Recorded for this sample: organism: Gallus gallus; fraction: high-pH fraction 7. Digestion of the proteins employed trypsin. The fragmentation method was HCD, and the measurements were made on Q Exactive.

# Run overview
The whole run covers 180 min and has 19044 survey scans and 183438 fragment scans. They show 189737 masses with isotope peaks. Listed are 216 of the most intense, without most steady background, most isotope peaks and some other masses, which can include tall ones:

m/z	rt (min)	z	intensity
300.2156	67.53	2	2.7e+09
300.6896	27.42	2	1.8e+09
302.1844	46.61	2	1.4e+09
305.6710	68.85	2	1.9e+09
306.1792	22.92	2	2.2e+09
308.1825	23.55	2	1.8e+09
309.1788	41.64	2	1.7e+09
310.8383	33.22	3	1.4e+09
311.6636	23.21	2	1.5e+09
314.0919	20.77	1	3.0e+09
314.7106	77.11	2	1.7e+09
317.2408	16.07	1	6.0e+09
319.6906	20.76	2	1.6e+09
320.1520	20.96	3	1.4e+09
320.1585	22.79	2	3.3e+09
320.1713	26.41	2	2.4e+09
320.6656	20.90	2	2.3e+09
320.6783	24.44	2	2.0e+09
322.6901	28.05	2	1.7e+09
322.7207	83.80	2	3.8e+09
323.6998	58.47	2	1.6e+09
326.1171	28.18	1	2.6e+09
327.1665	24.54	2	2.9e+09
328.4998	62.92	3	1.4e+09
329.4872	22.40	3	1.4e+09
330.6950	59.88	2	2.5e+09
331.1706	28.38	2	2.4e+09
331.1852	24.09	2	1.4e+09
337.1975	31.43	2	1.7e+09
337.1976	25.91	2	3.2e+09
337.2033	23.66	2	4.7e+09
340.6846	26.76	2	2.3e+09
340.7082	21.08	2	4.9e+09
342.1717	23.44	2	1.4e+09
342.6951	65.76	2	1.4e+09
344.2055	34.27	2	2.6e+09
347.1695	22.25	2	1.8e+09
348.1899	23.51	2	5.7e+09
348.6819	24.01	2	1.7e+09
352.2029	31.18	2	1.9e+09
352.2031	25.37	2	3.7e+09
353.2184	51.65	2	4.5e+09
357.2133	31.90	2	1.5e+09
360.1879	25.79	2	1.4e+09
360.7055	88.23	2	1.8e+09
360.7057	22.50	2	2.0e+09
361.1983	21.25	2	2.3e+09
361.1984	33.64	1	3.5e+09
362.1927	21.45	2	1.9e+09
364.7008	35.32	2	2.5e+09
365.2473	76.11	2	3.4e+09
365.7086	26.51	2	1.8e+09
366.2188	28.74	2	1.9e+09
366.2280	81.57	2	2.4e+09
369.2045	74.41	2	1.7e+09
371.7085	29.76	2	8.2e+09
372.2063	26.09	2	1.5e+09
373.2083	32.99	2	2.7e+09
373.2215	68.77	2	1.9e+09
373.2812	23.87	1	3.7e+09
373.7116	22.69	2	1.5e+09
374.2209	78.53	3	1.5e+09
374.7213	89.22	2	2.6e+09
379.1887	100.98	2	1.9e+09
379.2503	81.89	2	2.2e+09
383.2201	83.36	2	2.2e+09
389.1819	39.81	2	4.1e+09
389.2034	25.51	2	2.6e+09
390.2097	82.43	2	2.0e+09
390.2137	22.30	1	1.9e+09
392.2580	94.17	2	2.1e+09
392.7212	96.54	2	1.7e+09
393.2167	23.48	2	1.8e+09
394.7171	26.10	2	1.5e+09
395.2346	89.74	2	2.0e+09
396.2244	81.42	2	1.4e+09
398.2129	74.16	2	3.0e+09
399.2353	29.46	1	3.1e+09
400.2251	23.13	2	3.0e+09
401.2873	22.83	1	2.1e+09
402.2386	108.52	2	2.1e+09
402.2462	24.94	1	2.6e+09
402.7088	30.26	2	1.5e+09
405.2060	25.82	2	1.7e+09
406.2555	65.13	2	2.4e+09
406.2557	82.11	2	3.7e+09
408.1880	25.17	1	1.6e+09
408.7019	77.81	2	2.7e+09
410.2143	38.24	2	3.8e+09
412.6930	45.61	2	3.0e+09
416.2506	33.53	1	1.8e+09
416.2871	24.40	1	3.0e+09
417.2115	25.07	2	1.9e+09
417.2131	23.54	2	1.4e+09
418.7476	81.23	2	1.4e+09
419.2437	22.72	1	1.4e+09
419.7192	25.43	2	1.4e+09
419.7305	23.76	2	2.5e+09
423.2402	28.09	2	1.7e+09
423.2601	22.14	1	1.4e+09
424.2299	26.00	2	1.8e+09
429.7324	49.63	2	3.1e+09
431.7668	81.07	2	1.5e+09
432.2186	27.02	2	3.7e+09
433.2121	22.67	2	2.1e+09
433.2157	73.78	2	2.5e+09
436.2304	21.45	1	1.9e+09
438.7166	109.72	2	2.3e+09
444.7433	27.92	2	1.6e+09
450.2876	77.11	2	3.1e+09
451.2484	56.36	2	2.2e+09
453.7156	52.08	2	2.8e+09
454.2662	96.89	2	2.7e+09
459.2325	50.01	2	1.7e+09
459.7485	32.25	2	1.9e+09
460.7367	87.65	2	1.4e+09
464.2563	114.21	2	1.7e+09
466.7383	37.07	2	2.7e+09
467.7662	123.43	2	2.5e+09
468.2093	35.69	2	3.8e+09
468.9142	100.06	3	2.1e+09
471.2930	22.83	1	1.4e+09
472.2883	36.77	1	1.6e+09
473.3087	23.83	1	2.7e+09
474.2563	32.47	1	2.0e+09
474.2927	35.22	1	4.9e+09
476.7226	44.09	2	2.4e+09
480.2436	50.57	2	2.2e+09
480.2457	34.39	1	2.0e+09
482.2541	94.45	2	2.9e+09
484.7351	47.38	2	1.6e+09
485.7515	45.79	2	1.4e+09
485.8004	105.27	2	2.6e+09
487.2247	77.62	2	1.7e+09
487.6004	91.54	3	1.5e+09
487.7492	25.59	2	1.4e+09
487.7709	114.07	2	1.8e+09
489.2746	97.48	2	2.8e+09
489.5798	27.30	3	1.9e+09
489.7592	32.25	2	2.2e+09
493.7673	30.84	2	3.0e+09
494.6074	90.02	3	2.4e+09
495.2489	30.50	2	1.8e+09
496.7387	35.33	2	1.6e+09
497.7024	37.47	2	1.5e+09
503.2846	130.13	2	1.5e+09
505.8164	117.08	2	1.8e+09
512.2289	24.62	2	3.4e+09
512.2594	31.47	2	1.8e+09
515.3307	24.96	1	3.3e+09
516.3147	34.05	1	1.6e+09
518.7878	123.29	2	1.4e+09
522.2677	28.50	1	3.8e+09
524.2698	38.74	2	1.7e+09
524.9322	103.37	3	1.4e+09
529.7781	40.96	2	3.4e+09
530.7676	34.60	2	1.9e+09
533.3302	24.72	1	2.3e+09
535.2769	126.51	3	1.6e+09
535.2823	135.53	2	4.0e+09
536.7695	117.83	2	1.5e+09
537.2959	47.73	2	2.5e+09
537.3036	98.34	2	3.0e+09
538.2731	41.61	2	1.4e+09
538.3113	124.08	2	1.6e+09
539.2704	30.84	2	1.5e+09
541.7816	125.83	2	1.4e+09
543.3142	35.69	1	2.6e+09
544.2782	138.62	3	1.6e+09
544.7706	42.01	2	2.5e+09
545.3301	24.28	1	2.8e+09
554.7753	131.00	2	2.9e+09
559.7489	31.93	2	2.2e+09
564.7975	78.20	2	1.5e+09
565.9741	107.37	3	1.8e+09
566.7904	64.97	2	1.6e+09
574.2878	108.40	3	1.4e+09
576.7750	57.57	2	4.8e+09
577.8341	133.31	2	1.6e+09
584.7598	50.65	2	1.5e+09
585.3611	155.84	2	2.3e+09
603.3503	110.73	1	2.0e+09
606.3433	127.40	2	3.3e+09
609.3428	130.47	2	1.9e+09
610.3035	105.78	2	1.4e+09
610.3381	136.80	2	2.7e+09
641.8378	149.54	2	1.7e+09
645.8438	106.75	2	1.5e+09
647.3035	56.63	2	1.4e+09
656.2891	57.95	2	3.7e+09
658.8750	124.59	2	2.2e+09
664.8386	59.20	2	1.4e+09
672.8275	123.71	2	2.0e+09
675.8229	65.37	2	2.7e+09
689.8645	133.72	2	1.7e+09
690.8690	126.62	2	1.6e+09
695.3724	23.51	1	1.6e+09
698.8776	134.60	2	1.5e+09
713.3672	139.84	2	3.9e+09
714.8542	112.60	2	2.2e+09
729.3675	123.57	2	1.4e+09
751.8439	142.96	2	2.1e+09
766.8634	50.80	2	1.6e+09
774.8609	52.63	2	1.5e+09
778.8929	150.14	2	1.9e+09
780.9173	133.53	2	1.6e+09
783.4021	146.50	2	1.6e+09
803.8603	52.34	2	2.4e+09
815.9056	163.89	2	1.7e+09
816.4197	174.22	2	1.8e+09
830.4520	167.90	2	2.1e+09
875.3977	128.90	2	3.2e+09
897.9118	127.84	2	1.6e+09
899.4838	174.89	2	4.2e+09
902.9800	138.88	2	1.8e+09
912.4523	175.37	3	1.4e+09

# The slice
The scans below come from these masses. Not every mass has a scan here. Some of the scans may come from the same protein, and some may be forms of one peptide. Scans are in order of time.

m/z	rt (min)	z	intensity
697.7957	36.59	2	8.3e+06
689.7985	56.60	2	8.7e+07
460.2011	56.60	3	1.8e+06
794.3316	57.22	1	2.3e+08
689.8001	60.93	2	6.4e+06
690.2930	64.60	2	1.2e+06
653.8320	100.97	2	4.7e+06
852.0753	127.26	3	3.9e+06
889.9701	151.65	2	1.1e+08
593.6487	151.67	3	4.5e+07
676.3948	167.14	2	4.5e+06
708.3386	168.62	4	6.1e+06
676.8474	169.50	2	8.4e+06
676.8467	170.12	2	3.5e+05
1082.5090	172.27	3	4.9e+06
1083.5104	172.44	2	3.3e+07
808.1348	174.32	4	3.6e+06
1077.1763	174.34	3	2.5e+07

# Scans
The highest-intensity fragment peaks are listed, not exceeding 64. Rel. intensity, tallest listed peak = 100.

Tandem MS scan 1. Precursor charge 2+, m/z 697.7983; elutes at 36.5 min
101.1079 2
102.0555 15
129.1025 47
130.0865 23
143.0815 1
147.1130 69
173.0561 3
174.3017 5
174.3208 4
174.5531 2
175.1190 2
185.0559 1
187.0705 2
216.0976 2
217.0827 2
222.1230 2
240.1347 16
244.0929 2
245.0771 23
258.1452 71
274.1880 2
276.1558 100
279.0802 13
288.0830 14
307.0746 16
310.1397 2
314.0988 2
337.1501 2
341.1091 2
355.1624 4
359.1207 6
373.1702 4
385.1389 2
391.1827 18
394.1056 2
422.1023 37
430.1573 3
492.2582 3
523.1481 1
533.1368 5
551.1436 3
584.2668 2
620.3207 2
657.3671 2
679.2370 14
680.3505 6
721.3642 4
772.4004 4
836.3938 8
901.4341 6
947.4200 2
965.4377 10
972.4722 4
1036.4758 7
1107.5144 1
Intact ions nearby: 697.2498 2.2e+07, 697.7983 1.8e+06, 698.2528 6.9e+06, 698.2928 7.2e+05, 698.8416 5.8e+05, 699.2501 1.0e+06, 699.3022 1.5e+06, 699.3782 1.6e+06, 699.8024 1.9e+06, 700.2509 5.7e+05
What each peak is: {"175.12": "y1 +R", "274.19": "y2 +V", "492.26": "y4 +AM[+15.9949]", "620.32": "y5 +Q", "721.36": "y6 +T", "836.39": "y7 +D", "965.44": "y8 +E", "1036.48": "y9 +A", "1107.51": "y10 +A", "173.06": "b2 +DG", "288.08": "b3 +D", "359.12": "b4 +A", "430.16": "b5 +A", "657.37": "y6-CH4SO", "772.40": "y7-CH4SO", "901.43": "y8-CH4SO", "947.42": "y8-H2O", "972.47": "y9-CH4SO", "341.11": "b4-H2O", "102.06": "imm E"}
Match: DGDAAEDTQAM[+15.9949]VR
Confidence: 90%
From: ATP-dependent RNA helicase DDX54 (DDX54, A0A8V0ZFN9)

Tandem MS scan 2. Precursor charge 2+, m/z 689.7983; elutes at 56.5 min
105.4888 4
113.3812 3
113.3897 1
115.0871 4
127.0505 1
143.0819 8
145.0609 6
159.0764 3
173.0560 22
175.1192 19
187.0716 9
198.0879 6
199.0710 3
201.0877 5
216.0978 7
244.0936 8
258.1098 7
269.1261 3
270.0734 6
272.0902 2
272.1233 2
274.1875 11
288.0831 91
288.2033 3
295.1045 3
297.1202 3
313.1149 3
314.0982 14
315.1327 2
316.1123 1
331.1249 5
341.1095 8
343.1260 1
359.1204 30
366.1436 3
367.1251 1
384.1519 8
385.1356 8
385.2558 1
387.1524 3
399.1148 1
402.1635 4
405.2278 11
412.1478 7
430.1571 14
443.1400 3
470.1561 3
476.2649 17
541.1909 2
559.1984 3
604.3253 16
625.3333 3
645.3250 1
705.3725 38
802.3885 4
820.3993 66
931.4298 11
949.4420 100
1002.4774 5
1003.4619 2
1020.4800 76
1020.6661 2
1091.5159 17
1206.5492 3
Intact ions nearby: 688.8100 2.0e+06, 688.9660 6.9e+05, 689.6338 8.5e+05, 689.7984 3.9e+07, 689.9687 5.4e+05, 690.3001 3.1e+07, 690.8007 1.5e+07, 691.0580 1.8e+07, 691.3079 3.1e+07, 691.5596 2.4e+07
Against scan 1, this peptide measures about 16.00 Da lighter. Recurring here: scan 1's b2, b3, b4, b5, y1 and y2. Shifted by that mass: scan 1's y4 to 476.26, y5 to 604.33, y6 to 705.37, y7 to 820.40, y8 to 949.44.
What each peak is: {"175.12": "y1 +R", "274.19": "y2 +V", "405.23": "y3 +M", "476.26": "y4 +A", "604.33": "y5 +Q", "705.37": "y6 +T", "820.40": "y7 +D", "949.44": "y8 +E", "1020.48": "y9 +A", "1091.52": "y10 +A", "1206.55": "y11 +D", "173.06": "b2 +DG", "288.08": "b3 +D", "359.12": "b4 +A", "430.16": "b5 +A", "559.20": "b6 +E", "802.39": "y7-H2O", "931.43": "y8-H2O", "1002.48": "y9-H2O", "1003.46": "y9-NH3", "270.07": "b3-H2O", "341.11": "b4-H2O", "412.15": "b5-H2O", "541.19": "b6-H2O", "145.06": "a2", "331.12": "a4", "402.16": "a5", "115.09": "internal AA-CO", "143.08": "internal AA", "159.08": "internal DA-CO", "187.07": "internal DA", "201.09": "internal AE", "244.09": "internal GDA", "258.11": "internal DAA", "272.12": "internal AAE", "315.13": "internal GDAA", "316.11": "internal AED", "387.15": "internal DAAE"}
Match: DGDAAEDTQAMVR
Confidence: 99%
From: ATP-dependent RNA helicase DDX54 (DDX54, A0A8V0ZFN9)

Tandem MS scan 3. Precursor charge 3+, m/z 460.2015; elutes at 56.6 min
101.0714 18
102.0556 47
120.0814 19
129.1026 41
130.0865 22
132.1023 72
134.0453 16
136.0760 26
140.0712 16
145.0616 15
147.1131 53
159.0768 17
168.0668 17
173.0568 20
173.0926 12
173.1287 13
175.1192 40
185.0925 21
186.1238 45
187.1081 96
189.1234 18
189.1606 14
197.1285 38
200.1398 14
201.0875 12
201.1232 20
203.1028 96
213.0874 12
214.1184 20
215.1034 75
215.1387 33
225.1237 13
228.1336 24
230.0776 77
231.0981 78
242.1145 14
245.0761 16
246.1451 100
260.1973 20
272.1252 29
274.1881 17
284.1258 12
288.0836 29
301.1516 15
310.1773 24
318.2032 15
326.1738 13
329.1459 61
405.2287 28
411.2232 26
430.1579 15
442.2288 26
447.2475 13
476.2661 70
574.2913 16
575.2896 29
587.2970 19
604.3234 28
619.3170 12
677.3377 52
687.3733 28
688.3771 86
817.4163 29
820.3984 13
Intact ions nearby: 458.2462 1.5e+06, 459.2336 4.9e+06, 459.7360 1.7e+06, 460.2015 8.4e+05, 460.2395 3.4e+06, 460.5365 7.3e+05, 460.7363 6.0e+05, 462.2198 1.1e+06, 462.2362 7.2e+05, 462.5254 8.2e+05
Same neutral mass as scan 2, in a different charge state and at about the same time. The peaks in common include scan 2's b3, b5, y1, y2, y3, y4, y5 and y7.
What each peak is: {"175.12": "y1 +R", "274.19": "y2 +V", "405.23": "y3 +M", "476.27": "y4 +A", "604.32": "y5 +Q", "820.40": "y7 +DT", "173.06": "b2 +DG", "288.08": "b3 +D", "430.16": "b5 +AA", "587.30": "y5-NH3", "145.06": "a2", "101.07": "imm Q", "102.06": "imm E"}
Match: DGDAAEDTQAMVR
Confidence: 99%
From: ATP-dependent RNA helicase DDX54 (DDX54, A0A8V0ZFN9)

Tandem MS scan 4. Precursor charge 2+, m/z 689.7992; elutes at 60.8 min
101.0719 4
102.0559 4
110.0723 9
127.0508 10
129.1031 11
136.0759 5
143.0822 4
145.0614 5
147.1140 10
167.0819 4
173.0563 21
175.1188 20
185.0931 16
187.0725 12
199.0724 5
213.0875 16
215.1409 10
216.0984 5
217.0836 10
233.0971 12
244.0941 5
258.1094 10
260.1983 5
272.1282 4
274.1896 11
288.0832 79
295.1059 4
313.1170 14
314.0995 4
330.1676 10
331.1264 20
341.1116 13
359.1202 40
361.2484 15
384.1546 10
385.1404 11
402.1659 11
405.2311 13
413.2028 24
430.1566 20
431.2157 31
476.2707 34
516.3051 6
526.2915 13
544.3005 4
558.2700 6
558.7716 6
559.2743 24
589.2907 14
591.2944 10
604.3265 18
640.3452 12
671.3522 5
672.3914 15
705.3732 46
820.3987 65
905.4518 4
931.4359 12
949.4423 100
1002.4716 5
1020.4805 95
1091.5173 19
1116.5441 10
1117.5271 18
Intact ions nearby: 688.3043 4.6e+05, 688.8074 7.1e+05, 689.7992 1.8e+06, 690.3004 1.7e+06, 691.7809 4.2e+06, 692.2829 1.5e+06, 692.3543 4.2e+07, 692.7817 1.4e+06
Same neutral mass as scan 3, in a different charge state, but 4 min later. Shared peaks include scan 3's b3, b5, y1, y2, y3, y4, y5 and y7.
What each peak is: {"175.12": "y1 +R", "274.19": "y2 +V", "405.23": "y3 +M", "476.27": "y4 +A", "604.33": "y5 +Q", "705.37": "y6 +T", "820.40": "y7 +D", "949.44": "y8 +E", "1020.48": "y9 +A", "1091.52": "y10 +A", "173.06": "b2 +DG", "288.08": "b3 +D", "359.12": "b4 +A", "430.16": "b5 +A", "931.44": "y8-H2O", "1002.47": "y9-H2O", "341.11": "b4-H2O", "145.06": "a2", "331.13": "a4", "402.17": "a5", "143.08": "internal AA", "187.07": "internal DA", "199.07": "internal DT-H2O", "217.08": "internal DT", "244.09": "internal GDA", "258.11": "internal DAA", "101.07": "imm Q", "102.06": "imm E"}
Match: DGDAAEDTQAMVR
Confidence: 99%
From: ATP-dependent RNA helicase DDX54 (DDX54, A0A8V0ZFN9)

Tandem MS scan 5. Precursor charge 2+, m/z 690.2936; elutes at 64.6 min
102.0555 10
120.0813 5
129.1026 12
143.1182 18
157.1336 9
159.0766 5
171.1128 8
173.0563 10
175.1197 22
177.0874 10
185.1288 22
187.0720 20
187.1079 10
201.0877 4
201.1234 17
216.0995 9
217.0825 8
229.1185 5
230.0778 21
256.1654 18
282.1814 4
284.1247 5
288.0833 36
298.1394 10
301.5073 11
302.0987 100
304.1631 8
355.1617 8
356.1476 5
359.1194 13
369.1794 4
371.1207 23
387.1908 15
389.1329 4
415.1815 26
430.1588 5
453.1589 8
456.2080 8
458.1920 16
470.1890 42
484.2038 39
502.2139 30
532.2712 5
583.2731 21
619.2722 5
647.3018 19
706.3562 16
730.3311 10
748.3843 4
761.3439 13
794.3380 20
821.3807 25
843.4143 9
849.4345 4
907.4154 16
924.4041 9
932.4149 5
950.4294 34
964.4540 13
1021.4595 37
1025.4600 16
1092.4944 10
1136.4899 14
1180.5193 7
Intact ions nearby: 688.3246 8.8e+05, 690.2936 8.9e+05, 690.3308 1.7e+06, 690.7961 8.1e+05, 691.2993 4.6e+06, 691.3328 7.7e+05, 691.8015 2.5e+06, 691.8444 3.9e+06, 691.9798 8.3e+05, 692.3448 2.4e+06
Relative to scan 4, this peptide measures about 0.99 Da heavier. Recurring here: that scan's b2, b3, b4, b5 and y1. Moved by the same mass: scan 4's y6 to 706.36, y7 to 821.38, y8 to 950.43, y9 to 1021.46, y10 to 1092.49.
What each peak is: {"175.12": "y1 +R", "706.36": "y6", "821.38": "y7 +D", "950.43": "y8 +E", "1021.46": "y9 +A", "1092.49": "y10 +A", "173.06": "b2 +DG", "288.08": "b3 +D", "359.12": "b4 +A", "430.16": "b5 +A", "932.41": "y8-H2O", "102.06": "imm E"}
Match: DGDAAEDTQ[+0.9840]AMVR
Confidence: 90%
From: ATP-dependent RNA helicase DDX54 (DDX54, A0A8V0ZFN9)

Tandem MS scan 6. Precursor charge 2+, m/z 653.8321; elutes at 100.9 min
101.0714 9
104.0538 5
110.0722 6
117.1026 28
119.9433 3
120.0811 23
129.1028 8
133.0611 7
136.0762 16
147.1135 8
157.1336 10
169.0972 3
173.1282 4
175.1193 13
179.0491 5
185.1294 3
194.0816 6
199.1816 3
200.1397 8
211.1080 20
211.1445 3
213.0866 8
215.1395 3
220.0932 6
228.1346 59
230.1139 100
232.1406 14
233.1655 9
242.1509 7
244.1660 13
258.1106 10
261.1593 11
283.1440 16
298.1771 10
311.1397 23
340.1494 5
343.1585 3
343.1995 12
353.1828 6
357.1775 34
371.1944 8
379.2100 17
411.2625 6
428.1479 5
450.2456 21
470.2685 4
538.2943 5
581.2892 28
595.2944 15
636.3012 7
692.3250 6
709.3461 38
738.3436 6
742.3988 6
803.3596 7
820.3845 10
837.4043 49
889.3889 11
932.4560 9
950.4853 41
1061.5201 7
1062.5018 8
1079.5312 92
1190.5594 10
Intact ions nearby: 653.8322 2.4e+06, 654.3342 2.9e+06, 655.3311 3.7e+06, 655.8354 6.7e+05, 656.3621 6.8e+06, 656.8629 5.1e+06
What each peak is: {"175.12": "y1 +R", "232.14": "y2 +G", "379.21": "y3 +F", "450.25": "y4 +A", "581.29": "y5 +M", "709.35": "y6 +Q", "837.40": "y7 +Q", "950.49": "y8 +L", "1079.53": "y9 +E", "228.13": "b2 +VQ", "357.18": "b3 +E", "692.33": "y6-NH3", "820.38": "y7-NH3", "1061.52": "y9-H2O", "1062.50": "y9-NH3", "1190.56": "y10-NH3", "595.29": "y10-H2O^2+", "211.11": "b2-NH3", "340.15": "b3-NH3", "200.14": "a2", "230.11": "internal QE-CO", "242.15": "internal LQ", "258.11": "internal QE", "353.18": "internal QEL-H2O", "371.19": "internal QEL", "101.07": "imm Q", "104.05": "imm M", "120.08": "imm F"}
Match: VQELQQMAFGR
Confidence: 99%
From: ATP-dependent RNA helicase DDX54 (DDX54, A0A8V0ZFN9)

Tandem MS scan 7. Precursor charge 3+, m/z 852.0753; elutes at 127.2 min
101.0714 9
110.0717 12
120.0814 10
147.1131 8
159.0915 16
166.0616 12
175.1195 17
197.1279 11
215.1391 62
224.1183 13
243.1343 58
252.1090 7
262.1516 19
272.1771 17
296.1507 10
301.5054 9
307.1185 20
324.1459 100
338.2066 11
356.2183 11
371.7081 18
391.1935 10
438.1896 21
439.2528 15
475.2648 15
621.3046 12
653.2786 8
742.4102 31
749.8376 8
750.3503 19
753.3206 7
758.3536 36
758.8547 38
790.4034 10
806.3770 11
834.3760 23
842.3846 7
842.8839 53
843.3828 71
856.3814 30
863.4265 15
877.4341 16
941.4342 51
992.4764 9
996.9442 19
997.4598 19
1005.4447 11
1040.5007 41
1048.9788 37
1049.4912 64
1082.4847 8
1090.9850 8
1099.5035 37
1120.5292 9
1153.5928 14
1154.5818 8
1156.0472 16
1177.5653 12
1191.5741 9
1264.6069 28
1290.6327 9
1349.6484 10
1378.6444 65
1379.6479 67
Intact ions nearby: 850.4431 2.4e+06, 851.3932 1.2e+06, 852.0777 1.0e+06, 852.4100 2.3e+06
What each peak is: {"175.12": "y1 +R", "475.26": "y4 +QTA", "790.40": "y7 +SLD", "877.43": "y8 +S", "1040.50": "y9 +Y", "1153.59": "y10 +I", "856.38": "y14^2+", "941.43": "y16^2+ +GI", "1048.98": "y18^2+ +SQ", "1099.50": "y19^2+ +T", "1156.05": "y20^2+ +L", "243.13": "b2 +EL", "356.22": "b3 +L", "996.94": "y17-NH3^2+", "1090.99": "y19-NH3^2+", "338.21": "b3-H2O", "439.25": "b4-H2O", "215.14": "a2", "101.07": "imm Q", "110.07": "imm H"}
Match: ELLTSQGIC[+57.0215]C[+57.0215]THIYSSLDQTAR at M+1
Confidence: 99%
From: ATP-dependent RNA helicase DDX54 (DDX54, A0A8V0ZFN9)

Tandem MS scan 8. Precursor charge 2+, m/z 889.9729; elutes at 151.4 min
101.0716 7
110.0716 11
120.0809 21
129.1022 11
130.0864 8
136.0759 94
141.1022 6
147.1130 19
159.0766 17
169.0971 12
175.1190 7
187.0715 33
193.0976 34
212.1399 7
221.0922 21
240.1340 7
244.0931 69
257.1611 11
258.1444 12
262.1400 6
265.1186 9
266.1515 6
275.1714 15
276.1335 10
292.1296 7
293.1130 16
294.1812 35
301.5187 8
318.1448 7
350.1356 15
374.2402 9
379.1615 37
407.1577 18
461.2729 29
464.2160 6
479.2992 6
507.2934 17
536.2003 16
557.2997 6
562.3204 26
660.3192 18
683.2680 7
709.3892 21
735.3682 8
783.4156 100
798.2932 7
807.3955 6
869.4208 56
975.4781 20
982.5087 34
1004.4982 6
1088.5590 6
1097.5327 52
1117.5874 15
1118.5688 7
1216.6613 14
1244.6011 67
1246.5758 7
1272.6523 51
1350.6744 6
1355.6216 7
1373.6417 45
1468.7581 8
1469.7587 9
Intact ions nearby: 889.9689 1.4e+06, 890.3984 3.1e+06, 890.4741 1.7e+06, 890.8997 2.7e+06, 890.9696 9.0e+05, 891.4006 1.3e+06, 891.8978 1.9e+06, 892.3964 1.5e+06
What each peak is: {"147.11": "y1 +K", "262.14": "y2 +D", "660.32": "y6", "807.40": "y7 +F", "975.48": "y9 +PA", "1088.56": "y10 +L", "1272.65": "y12 +PS", "1468.76": "y14 +PV", "783.42": "y15^2+ +P", "507.29": "b6", "1216.66": "b13", "129.10": "y1-H2O", "130.09": "y1-NH3", "479.30": "a6", "240.13": "internal AAP", "266.15": "internal APP", "294.18": "internal PPV", "120.08": "imm F", "1469.76": "y14 13C"}
Match: AAAPPVPSLPAFPTAEDK
Confidence: 99%
From: ATP-dependent RNA helicase DDX54 (DDX54, A0A8V0ZFN9)
Probable co-eluting peptide: DAGYEFDIC[+57.0215]FTSVQK/2 at m/z 890.40, with b2 187.07, b3 244.09, y2 275.17, y3 374.24, b4 407.16, y4 461.27, b5 536.20, y5 562.32, b6 683.27, y6 709.39, b7 798.29, y7 869.42, y8 982.51, y9 1097.53, y10 1244.60, y11 1373.64

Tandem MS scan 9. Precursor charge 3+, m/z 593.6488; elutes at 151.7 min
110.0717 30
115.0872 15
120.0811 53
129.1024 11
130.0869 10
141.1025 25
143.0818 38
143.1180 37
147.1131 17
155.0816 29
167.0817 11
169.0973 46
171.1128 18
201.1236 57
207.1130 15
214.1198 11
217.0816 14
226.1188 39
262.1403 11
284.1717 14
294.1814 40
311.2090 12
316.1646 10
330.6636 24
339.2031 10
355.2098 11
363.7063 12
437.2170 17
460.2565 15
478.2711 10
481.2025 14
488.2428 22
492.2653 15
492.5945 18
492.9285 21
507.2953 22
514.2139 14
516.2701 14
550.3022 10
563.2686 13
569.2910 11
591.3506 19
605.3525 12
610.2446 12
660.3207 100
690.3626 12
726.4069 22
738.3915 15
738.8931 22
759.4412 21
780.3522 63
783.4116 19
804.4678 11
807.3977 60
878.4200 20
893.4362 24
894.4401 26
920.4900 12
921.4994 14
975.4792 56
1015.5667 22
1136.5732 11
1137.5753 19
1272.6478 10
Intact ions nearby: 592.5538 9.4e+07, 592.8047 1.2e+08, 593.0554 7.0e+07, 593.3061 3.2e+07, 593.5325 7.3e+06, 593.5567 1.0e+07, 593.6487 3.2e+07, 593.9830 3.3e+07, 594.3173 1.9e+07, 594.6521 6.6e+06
The same neutral mass as scan 8, in a different charge state and at about the same time. Recurring here: scan 8's b6, y1, y2, y6, y7, y9, y12 and y15^2+.
What each peak is: {"147.11": "y1 +K", "262.14": "y2 +D", "563.27": "y5 +TAE", "660.32": "y6 +P", "330.66": "y6^2+", "807.40": "y7 +F", "878.42": "y8 +A", "975.48": "y9 +P", "488.24": "y9^2+", "1272.65": "y12 +PSL", "783.41": "y15^2+ +PPV", "143.08": "b2 +AA", "214.12": "b3 +A", "507.30": "b6 +PPV", "804.47": "b9 +PSL", "129.10": "y1-H2O", "130.09": "y1-NH3", "115.09": "a2", "294.18": "internal PPV", "316.16": "internal PAF", "514.21": "internal PTAED", "591.35": "internal PPVPSL", "120.08": "imm F"}
Match: AAAPPVPSLPAFPTAEDK
Confidence: 99%
From: ATP-dependent RNA helicase DDX54 (DDX54, A0A8V0ZFN9)
Probable co-eluting peptide: AVEHLDDLPGALSELSDLHAHK/4 at m/z 592.55, with b2 171.11, y2 284.17, y3 355.21, b4 437.22, y4 492.27, b5 550.30, y5 605.35, b7 780.35, b8 893.44, y8 920.49, y10 1136.57

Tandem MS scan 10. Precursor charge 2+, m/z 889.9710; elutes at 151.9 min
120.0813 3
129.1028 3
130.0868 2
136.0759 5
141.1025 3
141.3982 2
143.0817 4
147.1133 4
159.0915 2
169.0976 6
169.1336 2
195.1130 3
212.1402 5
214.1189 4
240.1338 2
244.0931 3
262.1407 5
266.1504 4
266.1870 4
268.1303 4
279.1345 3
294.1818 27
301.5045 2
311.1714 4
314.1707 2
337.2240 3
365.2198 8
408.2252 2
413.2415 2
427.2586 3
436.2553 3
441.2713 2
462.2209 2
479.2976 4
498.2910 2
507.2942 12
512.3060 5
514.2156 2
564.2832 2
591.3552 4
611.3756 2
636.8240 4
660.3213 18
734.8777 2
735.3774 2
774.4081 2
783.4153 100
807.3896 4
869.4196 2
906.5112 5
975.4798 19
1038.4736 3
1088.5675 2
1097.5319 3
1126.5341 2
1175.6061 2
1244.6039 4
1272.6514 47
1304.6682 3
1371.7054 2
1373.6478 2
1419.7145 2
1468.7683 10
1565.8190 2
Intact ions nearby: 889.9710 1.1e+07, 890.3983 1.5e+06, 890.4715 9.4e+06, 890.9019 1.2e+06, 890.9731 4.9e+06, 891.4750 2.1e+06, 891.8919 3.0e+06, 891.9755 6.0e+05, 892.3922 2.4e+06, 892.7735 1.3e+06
Same neutral mass as scan 9, at another charge and at about the same time. Shared peaks include scan 9's b6, y1, y2, y6, y7, y9, y12 and y15^2+.
What each peak is: {"147.11": "y1 +K", "262.14": "y2 +D", "462.22": "y4 +AE", "660.32": "y6 +PT", "807.39": "y7 +F", "975.48": "y9 +PA", "1088.57": "y10 +L", "1175.61": "y11 +S", "1272.65": "y12 +P", "636.82": "y12^2+", "1371.71": "y13 +V", "1468.77": "y14 +P", "1565.82": "y15 +P", "783.42": "y15^2+", "143.08": "b2 +AA", "214.12": "b3 +A", "311.17": "b4 +P", "408.23": "b5 +P", "507.29": "b6 +V", "129.10": "y1-H2O", "130.09": "y1-NH3", "774.41": "y15-H2O^2+", "479.30": "a6", "141.10": "internal AP-CO", "169.10": "internal AP", "195.11": "internal PP", "240.13": "internal AAP", "266.15": "internal APP", "294.18": "internal PPV", "365.22": "internal APPV", "514.22": "internal PTAED", "591.36": "internal PPVPSL", "120.08": "imm F"}
Match: AAAPPVPSLPAFPTAEDK
Confidence: 99%
From: ATP-dependent RNA helicase DDX54 (DDX54, A0A8V0ZFN9)
Probable co-eluting peptide: DAGYEFDIC[+57.0215]FTSVQK/2 at m/z 890.40, with b3 244.09, y7 869.42, y9 1097.53, y10 1244.60, y11 1373.65

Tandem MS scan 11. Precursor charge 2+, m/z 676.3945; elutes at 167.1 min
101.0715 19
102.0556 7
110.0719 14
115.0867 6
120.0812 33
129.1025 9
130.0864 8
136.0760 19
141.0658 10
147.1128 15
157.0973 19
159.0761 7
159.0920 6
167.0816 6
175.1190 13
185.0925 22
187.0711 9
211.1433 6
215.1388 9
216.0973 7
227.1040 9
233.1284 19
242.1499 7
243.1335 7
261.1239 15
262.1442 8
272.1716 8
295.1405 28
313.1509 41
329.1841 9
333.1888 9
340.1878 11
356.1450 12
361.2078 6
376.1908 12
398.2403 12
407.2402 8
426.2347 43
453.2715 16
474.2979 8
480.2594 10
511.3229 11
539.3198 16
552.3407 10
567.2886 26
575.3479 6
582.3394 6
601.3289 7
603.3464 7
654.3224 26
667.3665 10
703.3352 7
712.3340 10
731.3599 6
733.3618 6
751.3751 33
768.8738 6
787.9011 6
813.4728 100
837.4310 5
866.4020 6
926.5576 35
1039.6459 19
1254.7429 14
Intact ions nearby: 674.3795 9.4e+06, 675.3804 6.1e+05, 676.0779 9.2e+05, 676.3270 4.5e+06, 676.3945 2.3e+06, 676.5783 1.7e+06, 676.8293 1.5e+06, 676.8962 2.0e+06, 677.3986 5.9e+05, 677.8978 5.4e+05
What each peak is: {"147.11": "y1 +K", "262.14": "y2 +D", "361.21": "y3 +V", "474.30": "y4 +L", "813.47": "y7 +PLE", "407.24": "y7^2+", "926.56": "y8 +L", "1039.65": "y9 +L", "1254.74": "y11 +SQ", "185.09": "b2 +PS", "313.15": "b3 +Q", "426.23": "b4 +L", "539.32": "b5 +L", "129.10": "y1-H2O", "130.09": "y1-NH3", "398.24": "y7-H2O^2+", "511.32": "y9-H2O^2+", "575.35": "y10-H2O^2+", "167.08": "b2-H2O", "295.14": "b3-H2O", "157.10": "a2", "211.14": "internal LP", "215.14": "internal LE-CO", "216.10": "internal SQ", "242.15": "internal QL", "243.13": "internal LE", "329.18": "internal SQL", "340.19": "internal PLE", "453.27": "internal LPLE", "552.34": "internal PLELV", "667.37": "internal PLELVD", "101.07": "imm Q", "102.06": "imm E"}
Match: PSQLLPLELVDK
Confidence: 99%
From: U6 snRNA-associated Sm-like protein LSm5 (LSM5, Q9Y4Y9, Homo sapiens)

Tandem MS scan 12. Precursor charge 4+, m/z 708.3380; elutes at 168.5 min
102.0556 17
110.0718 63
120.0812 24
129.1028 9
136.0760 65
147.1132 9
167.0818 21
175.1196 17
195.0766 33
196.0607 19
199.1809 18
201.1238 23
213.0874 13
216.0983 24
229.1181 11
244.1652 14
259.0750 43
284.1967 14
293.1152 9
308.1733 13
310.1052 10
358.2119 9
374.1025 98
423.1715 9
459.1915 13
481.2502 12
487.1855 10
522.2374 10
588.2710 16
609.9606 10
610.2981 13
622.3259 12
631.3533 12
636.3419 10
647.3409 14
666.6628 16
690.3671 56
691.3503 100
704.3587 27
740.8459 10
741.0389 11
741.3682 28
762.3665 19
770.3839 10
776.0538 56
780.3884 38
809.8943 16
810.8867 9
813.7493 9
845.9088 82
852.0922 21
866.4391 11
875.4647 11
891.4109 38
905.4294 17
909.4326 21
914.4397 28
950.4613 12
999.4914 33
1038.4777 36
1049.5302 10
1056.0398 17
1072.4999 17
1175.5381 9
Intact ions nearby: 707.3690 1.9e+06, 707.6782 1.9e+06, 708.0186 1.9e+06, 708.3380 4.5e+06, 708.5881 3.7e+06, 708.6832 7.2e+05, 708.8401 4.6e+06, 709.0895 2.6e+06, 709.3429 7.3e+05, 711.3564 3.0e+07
What each peak is: {"175.12": "y1 +R", "647.34": "y5", "762.37": "y6 +D", "891.41": "y7 +E", "1038.48": "y8 +F", "1175.54": "y9 +H", "588.27": "y9^2+", "740.85": "y12^2+ +FSA", "845.91": "y14^2+ +PL", "914.44": "y15^2+ +H", "609.96": "y15^3+", "999.49": "y17^2+ +GI", "666.66": "y17^3+", "1056.04": "y18^2+ +L", "704.36": "y18^3+", "776.05": "y20^3+ +SQ", "813.75": "y21^3+ +L", "852.09": "y22^3+ +D", "905.43": "y15-H2O^2+", "213.09": "b2-CH4SO", "259.08": "b2-H2O", "374.10": "b3-H2O", "487.19": "b4-H2O", "610.30": "b11-H2O^2+", "102.06": "a1", "201.12": "internal LS", "216.10": "internal SQ", "229.12": "internal DL", "284.20": "internal LGI", "308.17": "internal GIH", "358.21": "internal PLF", "110.07": "imm H", "120.08": "imm F"}
Match: EM[+15.9949]DLSQLGIHPLFSAHFEDTELER
Confidence: 99%
From: ATP-dependent RNA helicase DDX54 (DDX54, A0A8V0ZFN9)

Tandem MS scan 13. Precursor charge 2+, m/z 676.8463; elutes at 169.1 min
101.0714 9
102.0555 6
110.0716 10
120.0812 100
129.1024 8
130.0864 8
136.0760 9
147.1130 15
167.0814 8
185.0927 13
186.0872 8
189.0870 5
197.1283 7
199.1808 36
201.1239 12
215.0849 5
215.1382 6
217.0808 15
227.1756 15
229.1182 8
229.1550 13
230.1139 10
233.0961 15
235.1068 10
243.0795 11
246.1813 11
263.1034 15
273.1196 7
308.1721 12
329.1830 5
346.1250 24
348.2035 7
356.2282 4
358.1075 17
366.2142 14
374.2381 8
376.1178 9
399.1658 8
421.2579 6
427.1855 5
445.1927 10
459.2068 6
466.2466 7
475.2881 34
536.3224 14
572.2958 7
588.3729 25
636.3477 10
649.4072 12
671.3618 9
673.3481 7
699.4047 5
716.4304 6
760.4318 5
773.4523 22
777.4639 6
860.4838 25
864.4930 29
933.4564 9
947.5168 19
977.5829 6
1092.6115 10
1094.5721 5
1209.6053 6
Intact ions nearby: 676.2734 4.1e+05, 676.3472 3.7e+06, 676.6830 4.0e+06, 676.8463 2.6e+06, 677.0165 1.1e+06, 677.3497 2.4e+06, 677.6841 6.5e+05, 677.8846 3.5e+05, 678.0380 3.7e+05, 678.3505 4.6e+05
What each peak is: {"229.16": "y2 +PL", "366.21": "y3 +H", "536.32": "y5 +GI", "649.41": "y6 +L", "777.46": "y7 +Q", "864.49": "y8 +S", "977.58": "y9 +L", "1092.61": "y10 +D", "376.12": "b3 +EMD", "348.20": "y3-H2O", "760.43": "y7-NH3", "243.08": "b2-H2O", "358.11": "b3-H2O", "102.06": "a1", "233.10": "a2", "308.17": "internal GIH", "329.18": "internal LSQ", "421.26": "internal LGIH", "101.07": "imm Q", "110.07": "imm H"}
Match: EMDLSQLGIHPL
Confidence: 99%
From: ATP-dependent RNA helicase DDX54 (DDX54, A0A8V0ZFN9)

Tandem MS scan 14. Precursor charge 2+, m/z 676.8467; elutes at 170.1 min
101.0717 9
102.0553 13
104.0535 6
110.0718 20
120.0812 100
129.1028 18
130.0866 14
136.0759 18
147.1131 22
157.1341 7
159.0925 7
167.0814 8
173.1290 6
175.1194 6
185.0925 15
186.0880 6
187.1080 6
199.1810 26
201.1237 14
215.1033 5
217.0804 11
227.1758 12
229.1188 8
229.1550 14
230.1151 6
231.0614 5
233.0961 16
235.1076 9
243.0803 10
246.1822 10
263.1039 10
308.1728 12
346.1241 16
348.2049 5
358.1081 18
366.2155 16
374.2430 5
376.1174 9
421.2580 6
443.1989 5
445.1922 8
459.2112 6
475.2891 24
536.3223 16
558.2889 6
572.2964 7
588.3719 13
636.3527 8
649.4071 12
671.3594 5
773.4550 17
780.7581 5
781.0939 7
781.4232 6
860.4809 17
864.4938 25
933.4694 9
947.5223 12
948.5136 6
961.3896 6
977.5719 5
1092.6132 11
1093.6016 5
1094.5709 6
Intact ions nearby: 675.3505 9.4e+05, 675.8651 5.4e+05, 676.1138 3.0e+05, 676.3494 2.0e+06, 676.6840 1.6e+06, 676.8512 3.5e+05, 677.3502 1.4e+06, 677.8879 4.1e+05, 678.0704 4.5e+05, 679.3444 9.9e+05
The same precursor as scan 13. The peaks in common include that scan's b3, y2, y3, y5, y6, y8, y9 and y10.
What each peak is: {"229.16": "y2 +PL", "366.22": "y3 +H", "536.32": "y5 +GI", "649.41": "y6 +L", "864.49": "y8 +SQ", "977.57": "y9 +L", "1092.61": "y10 +D", "376.12": "b3 +EMD", "348.20": "y3-H2O", "243.08": "b2-H2O", "358.11": "b3-H2O", "102.06": "a1", "233.10": "a2", "308.17": "internal GIH", "421.26": "internal LGIH", "101.07": "imm Q", "104.05": "imm M", "110.07": "imm H"}
Match: EMDLSQLGIHPL
Confidence: 99%
From: ATP-dependent RNA helicase DDX54 (DDX54, A0A8V0ZFN9)

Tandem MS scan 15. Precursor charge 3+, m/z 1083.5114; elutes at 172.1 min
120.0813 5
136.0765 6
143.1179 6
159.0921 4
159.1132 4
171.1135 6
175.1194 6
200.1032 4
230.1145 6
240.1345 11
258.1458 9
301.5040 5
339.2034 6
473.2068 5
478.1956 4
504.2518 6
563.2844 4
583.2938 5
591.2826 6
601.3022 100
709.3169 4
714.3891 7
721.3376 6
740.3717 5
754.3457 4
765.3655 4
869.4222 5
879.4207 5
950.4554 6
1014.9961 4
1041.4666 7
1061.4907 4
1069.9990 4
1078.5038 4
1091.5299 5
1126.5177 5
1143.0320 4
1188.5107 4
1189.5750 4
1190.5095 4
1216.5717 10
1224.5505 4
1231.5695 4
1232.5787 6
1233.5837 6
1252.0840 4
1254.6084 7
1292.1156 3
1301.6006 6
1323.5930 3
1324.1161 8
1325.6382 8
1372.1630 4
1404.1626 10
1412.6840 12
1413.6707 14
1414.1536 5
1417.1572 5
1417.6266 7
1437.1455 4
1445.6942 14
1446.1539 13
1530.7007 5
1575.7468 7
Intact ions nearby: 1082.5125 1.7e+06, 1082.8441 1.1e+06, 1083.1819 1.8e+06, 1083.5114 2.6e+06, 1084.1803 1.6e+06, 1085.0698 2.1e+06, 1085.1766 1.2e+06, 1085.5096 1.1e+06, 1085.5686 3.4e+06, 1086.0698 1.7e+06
What each peak is: {"175.12": "y1 +R", "740.37": "y6", "869.42": "y7 +E", "1041.47": "y9 +GD", "1188.51": "y10 +M[+15.9949]", "1301.60": "y11 +L", "765.37": "y13^2+ +LD", "1078.50": "y20^2+", "1143.03": "y21^2+ +E", "1216.57": "y22^2+ +F", "1252.08": "y23^2+ +A", "1324.12": "y25^2+ +GS", "1417.16": "y27^2+ +GE", "171.11": "b2 +GL", "258.15": "b3 +S", "1070.00": "y20-NH3^2+", "1292.12": "y25-CH4SO^2+", "1437.15": "y28-NH3^2+", "240.13": "b3-H2O", "339.20": "b4-H2O", "1530.70": "b17-NH3", "1414.15": "b29-H2O^2+", "143.12": "a2", "200.10": "internal AAG", "120.08": "imm F"}
Match: GLSVGGEGSAFEQ[+0.9840]QAAGAVLDLM[+15.9949]GDESHNLNR at M+2
Confidence: 45%
Alternatives: GLSVGGEGSAFEQQ[+0.9840]AAGAVLDLM[+15.9949]GDESHNLNR at M+2 - 45%
From: ATP-dependent RNA helicase DDX54 (DDX54, A0A8V0ZFN9)

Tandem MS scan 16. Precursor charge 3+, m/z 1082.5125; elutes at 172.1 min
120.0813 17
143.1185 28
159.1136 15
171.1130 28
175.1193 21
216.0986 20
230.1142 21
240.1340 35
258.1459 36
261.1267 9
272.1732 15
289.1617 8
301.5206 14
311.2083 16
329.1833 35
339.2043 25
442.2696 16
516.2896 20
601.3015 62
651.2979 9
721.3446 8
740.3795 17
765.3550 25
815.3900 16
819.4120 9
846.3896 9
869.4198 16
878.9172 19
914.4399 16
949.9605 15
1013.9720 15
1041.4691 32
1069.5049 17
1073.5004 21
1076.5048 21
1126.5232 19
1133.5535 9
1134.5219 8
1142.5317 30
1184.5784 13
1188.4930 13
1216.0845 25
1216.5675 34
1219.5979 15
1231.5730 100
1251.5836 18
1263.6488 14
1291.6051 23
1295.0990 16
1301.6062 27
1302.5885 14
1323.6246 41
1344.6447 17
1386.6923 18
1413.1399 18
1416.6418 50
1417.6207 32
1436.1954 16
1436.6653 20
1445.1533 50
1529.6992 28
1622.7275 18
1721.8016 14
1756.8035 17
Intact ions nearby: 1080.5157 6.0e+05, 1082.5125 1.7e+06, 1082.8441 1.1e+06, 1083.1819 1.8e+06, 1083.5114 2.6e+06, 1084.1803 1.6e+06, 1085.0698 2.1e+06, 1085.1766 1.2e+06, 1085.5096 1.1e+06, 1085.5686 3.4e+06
What each peak is: {"175.12": "y1 +R", "289.16": "y2 +N", "516.29": "y4 +NL", "740.38": "y6 +SH", "869.42": "y7 +E", "1041.47": "y9 +GD", "1188.49": "y10 +M[+15.9949]", "1301.61": "y11 +L", "651.30": "y11^2+", "1529.70": "y13 +LD", "765.36": "y13^2+", "1756.80": "y16 +GAV", "878.92": "y16^2+", "914.44": "y17^2+ +A", "949.96": "y18^2+ +A", "1013.97": "y19^2+ +Q", "1142.53": "y21^2+ +EQ", "1216.08": "y22^2+ +F", "1251.58": "y23^2+ +A", "1295.10": "y24^2+ +S", "1323.62": "y25^2+ +G", "1445.15": "y28^2+ +GGE", "171.11": "b2 +GL", "258.15": "b3 +S", "815.39": "b10", "1069.50": "y20-NH3^2+", "1436.67": "y28-NH3^2+", "240.13": "b3-H2O", "339.20": "b4-H2O", "1073.50": "b12-H2O", "143.12": "a2", "1076.50": "p-H2O^3+", "216.10": "internal GSA", "261.13": "internal LM[+15.9949]", "120.08": "imm F"}
Match: GLSVGGEGSAFEQQAAGAVLDLM[+15.9949]GDESHNLNR
Confidence: 99%
From: ATP-dependent RNA helicase DDX54 (DDX54, A0A8V0ZFN9)

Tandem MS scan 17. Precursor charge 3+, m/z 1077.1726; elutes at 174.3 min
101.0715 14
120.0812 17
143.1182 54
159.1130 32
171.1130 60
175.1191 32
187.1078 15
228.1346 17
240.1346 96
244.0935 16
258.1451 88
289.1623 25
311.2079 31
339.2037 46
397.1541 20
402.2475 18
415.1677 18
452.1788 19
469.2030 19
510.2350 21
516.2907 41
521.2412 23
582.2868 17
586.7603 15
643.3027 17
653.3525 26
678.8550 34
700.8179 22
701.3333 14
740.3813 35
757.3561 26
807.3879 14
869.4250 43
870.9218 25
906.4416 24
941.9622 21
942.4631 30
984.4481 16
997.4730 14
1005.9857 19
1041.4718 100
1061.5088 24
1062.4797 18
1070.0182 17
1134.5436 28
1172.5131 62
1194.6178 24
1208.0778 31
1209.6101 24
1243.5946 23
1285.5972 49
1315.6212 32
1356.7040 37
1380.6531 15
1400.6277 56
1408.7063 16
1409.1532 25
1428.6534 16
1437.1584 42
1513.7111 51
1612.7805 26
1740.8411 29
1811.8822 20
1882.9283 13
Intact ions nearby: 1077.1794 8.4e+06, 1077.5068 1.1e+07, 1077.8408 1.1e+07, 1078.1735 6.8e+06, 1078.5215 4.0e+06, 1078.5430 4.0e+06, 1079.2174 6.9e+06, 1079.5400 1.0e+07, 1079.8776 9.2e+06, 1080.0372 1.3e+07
Compared with scan 16, the neutral mass is about 16.02 Da lighter. The peaks in common include scan 16's b2, b3, y1, y2, y4, y6, y7 and y9. Shifted by that mass, divided by the ion's charge: that scan's y11 to 1285.60, y11^2+ to 643.30, y13 to 1513.71, y13^2+ to 757.36, y16^2+ to 870.92.
What each peak is: {"175.12": "y1 +R", "289.16": "y2 +N", "402.25": "y3 +L", "516.29": "y4 +N", "653.35": "y5 +H", "740.38": "y6 +S", "869.43": "y7 +E", "984.45": "y8 +D", "1041.47": "y9 +G", "521.24": "y9^2+", "1172.51": "y10 +M", "586.76": "y10^2+", "1285.60": "y11 +L", "643.30": "y11^2+", "1400.63": "y12 +D", "700.82": "y12^2+", "1513.71": "y13 +L", "757.36": "y13^2+", "1612.78": "y14 +V", "1740.84": "y16 +GA", "870.92": "y16^2+", "1811.88": "y17 +A", "906.44": "y17^2+", "1882.93": "y18 +A", "941.96": "y18^2+", "1005.99": "y19^2+ +Q", "1070.02": "y20^2+ +Q", "1134.54": "y21^2+ +E", "1208.08": "y22^2+ +F", "1243.59": "y23^2+ +A", "1315.62": "y25^2+ +GS", "1437.16": "y28^2+ +GGE", "171.11": "b2 +GL", "258.15": "b3 +S", "997.47": "y19-NH3^2+", "1061.51": "y20-NH3^2+", "1428.65": "y28-NH3^2+", "240.13": "b3-H2O", "339.20": "b4-H2O", "582.29": "b7-H2O", "143.12": "a2", "159.11": "internal SV-CO", "187.11": "internal SV", "228.13": "internal NL", "244.09": "internal GGE", "101.07": "imm Q", "120.08": "imm F", "942.46": "y18^2+ 13C"}
Match: GLSVGGEGSAFEQQAAGAVLDLMGDESHNLNR
Confidence: 99%
From: ATP-dependent RNA helicase DDX54 (DDX54, A0A8V0ZFN9)

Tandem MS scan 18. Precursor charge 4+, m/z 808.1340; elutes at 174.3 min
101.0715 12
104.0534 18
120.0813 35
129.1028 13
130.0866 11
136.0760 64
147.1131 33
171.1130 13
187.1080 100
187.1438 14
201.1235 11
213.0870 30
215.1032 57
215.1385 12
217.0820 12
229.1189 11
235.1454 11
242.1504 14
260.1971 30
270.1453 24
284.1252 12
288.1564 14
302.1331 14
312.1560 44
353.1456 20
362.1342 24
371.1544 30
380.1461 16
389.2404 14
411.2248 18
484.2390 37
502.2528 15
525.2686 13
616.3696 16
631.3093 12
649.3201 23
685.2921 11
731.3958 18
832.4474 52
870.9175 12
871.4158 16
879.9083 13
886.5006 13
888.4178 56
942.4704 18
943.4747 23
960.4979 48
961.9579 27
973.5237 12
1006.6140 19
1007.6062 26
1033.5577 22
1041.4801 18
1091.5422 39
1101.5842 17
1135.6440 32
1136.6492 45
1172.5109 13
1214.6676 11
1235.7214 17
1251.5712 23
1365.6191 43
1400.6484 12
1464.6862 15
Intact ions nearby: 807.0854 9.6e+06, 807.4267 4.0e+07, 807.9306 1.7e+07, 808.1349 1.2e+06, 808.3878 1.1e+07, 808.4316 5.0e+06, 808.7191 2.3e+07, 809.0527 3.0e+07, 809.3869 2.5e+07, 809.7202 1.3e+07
The same neutral mass as scan 17, in a different charge state and at about the same time. Shared peaks include scan 17's b2, y9, y10, y12 and y16^2+.
What each peak is: {"1041.48": "y9", "1172.51": "y10 +M", "1400.65": "y12 +DL", "870.92": "y16^2+", "171.11": "b2 +GL", "101.07": "imm Q", "104.05": "imm M", "120.08": "imm F", "871.42": "y16^2+ 13C"}
Match: GLSVGGEGSAFEQQAAGAVLDLMGDESHNLNR
Confidence: 60%
From: ATP-dependent RNA helicase DDX54 (DDX54, A0A8V0ZFN9), if the peptide is right
Probable co-eluting peptide: DVSSLFPDVVNC[+57.0215]MQTDNLELK/3 at m/z 808.72, with y1 147.11, b2 215.10, y2 260.20, b3 302.13, y3 389.24, b5 502.25, y5 616.37, b6 649.32, y6 731.40, y7 832.45, y8 960.50, y9 1091.54, y10 1251.57, y11 1365.62, y12 1464.69

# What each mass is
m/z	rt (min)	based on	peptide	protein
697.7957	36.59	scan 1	DGDAAEDTQAM[+15.9949]VR	DDX54
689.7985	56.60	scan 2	DGDAAEDTQAMVR	DDX54
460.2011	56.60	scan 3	DGDAAEDTQAMVR	DDX54
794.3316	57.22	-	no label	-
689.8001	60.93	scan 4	DGDAAEDTQAMVR	DDX54
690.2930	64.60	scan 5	DGDAAEDTQ[+0.9840]AMVR	DDX54
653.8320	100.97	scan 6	VQELQQMAFGR	DDX54
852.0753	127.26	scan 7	ELLTSQGIC[+57.0215]C[+57.0215]THIYSSLDQTAR at M+1	DDX54
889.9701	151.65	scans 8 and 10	AAAPPVPSLPAFPTAEDK	DDX54
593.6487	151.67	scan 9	AAAPPVPSLPAFPTAEDK	DDX54
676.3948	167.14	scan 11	PSQLLPLELVDK	LSM5
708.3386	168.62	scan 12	EM[+15.9949]DLSQLGIHPLFSAHFEDTELER	DDX54
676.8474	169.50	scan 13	EMDLSQLGIHPL	DDX54
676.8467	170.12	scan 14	EMDLSQLGIHPL	DDX54
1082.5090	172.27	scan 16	GLSVGGEGSAFEQQAAGAVLDLM[+15.9949]GDESHNLNR	DDX54
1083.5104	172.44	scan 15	GLSVGGEGSAFEQ[+0.9840]QAAGAVLDLM[+15.9949]GDESHNLNR at M+2 (uncertain)	DDX54
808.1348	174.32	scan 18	GLSVGGEGSAFEQQAAGAVLDLMGDESHNLNR (uncertain)	DDX54, if the peptide is right
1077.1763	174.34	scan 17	GLSVGGEGSAFEQQAAGAVLDLMGDESHNLNR	DDX54

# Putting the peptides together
- Scans 1, 2, 3, 4, 5, 6, 7, 8, 9, 10, 12, 13, 14, 15, 16 and 17: 7 peptides of ATP-dependent RNA helicase DDX54 (DDX54, A0A8V0ZFN9). These scans cover residues 21-51, 319-340, 496-519, 648-679 and 805-815 of its 829 residues. Scan 18 may belong here too.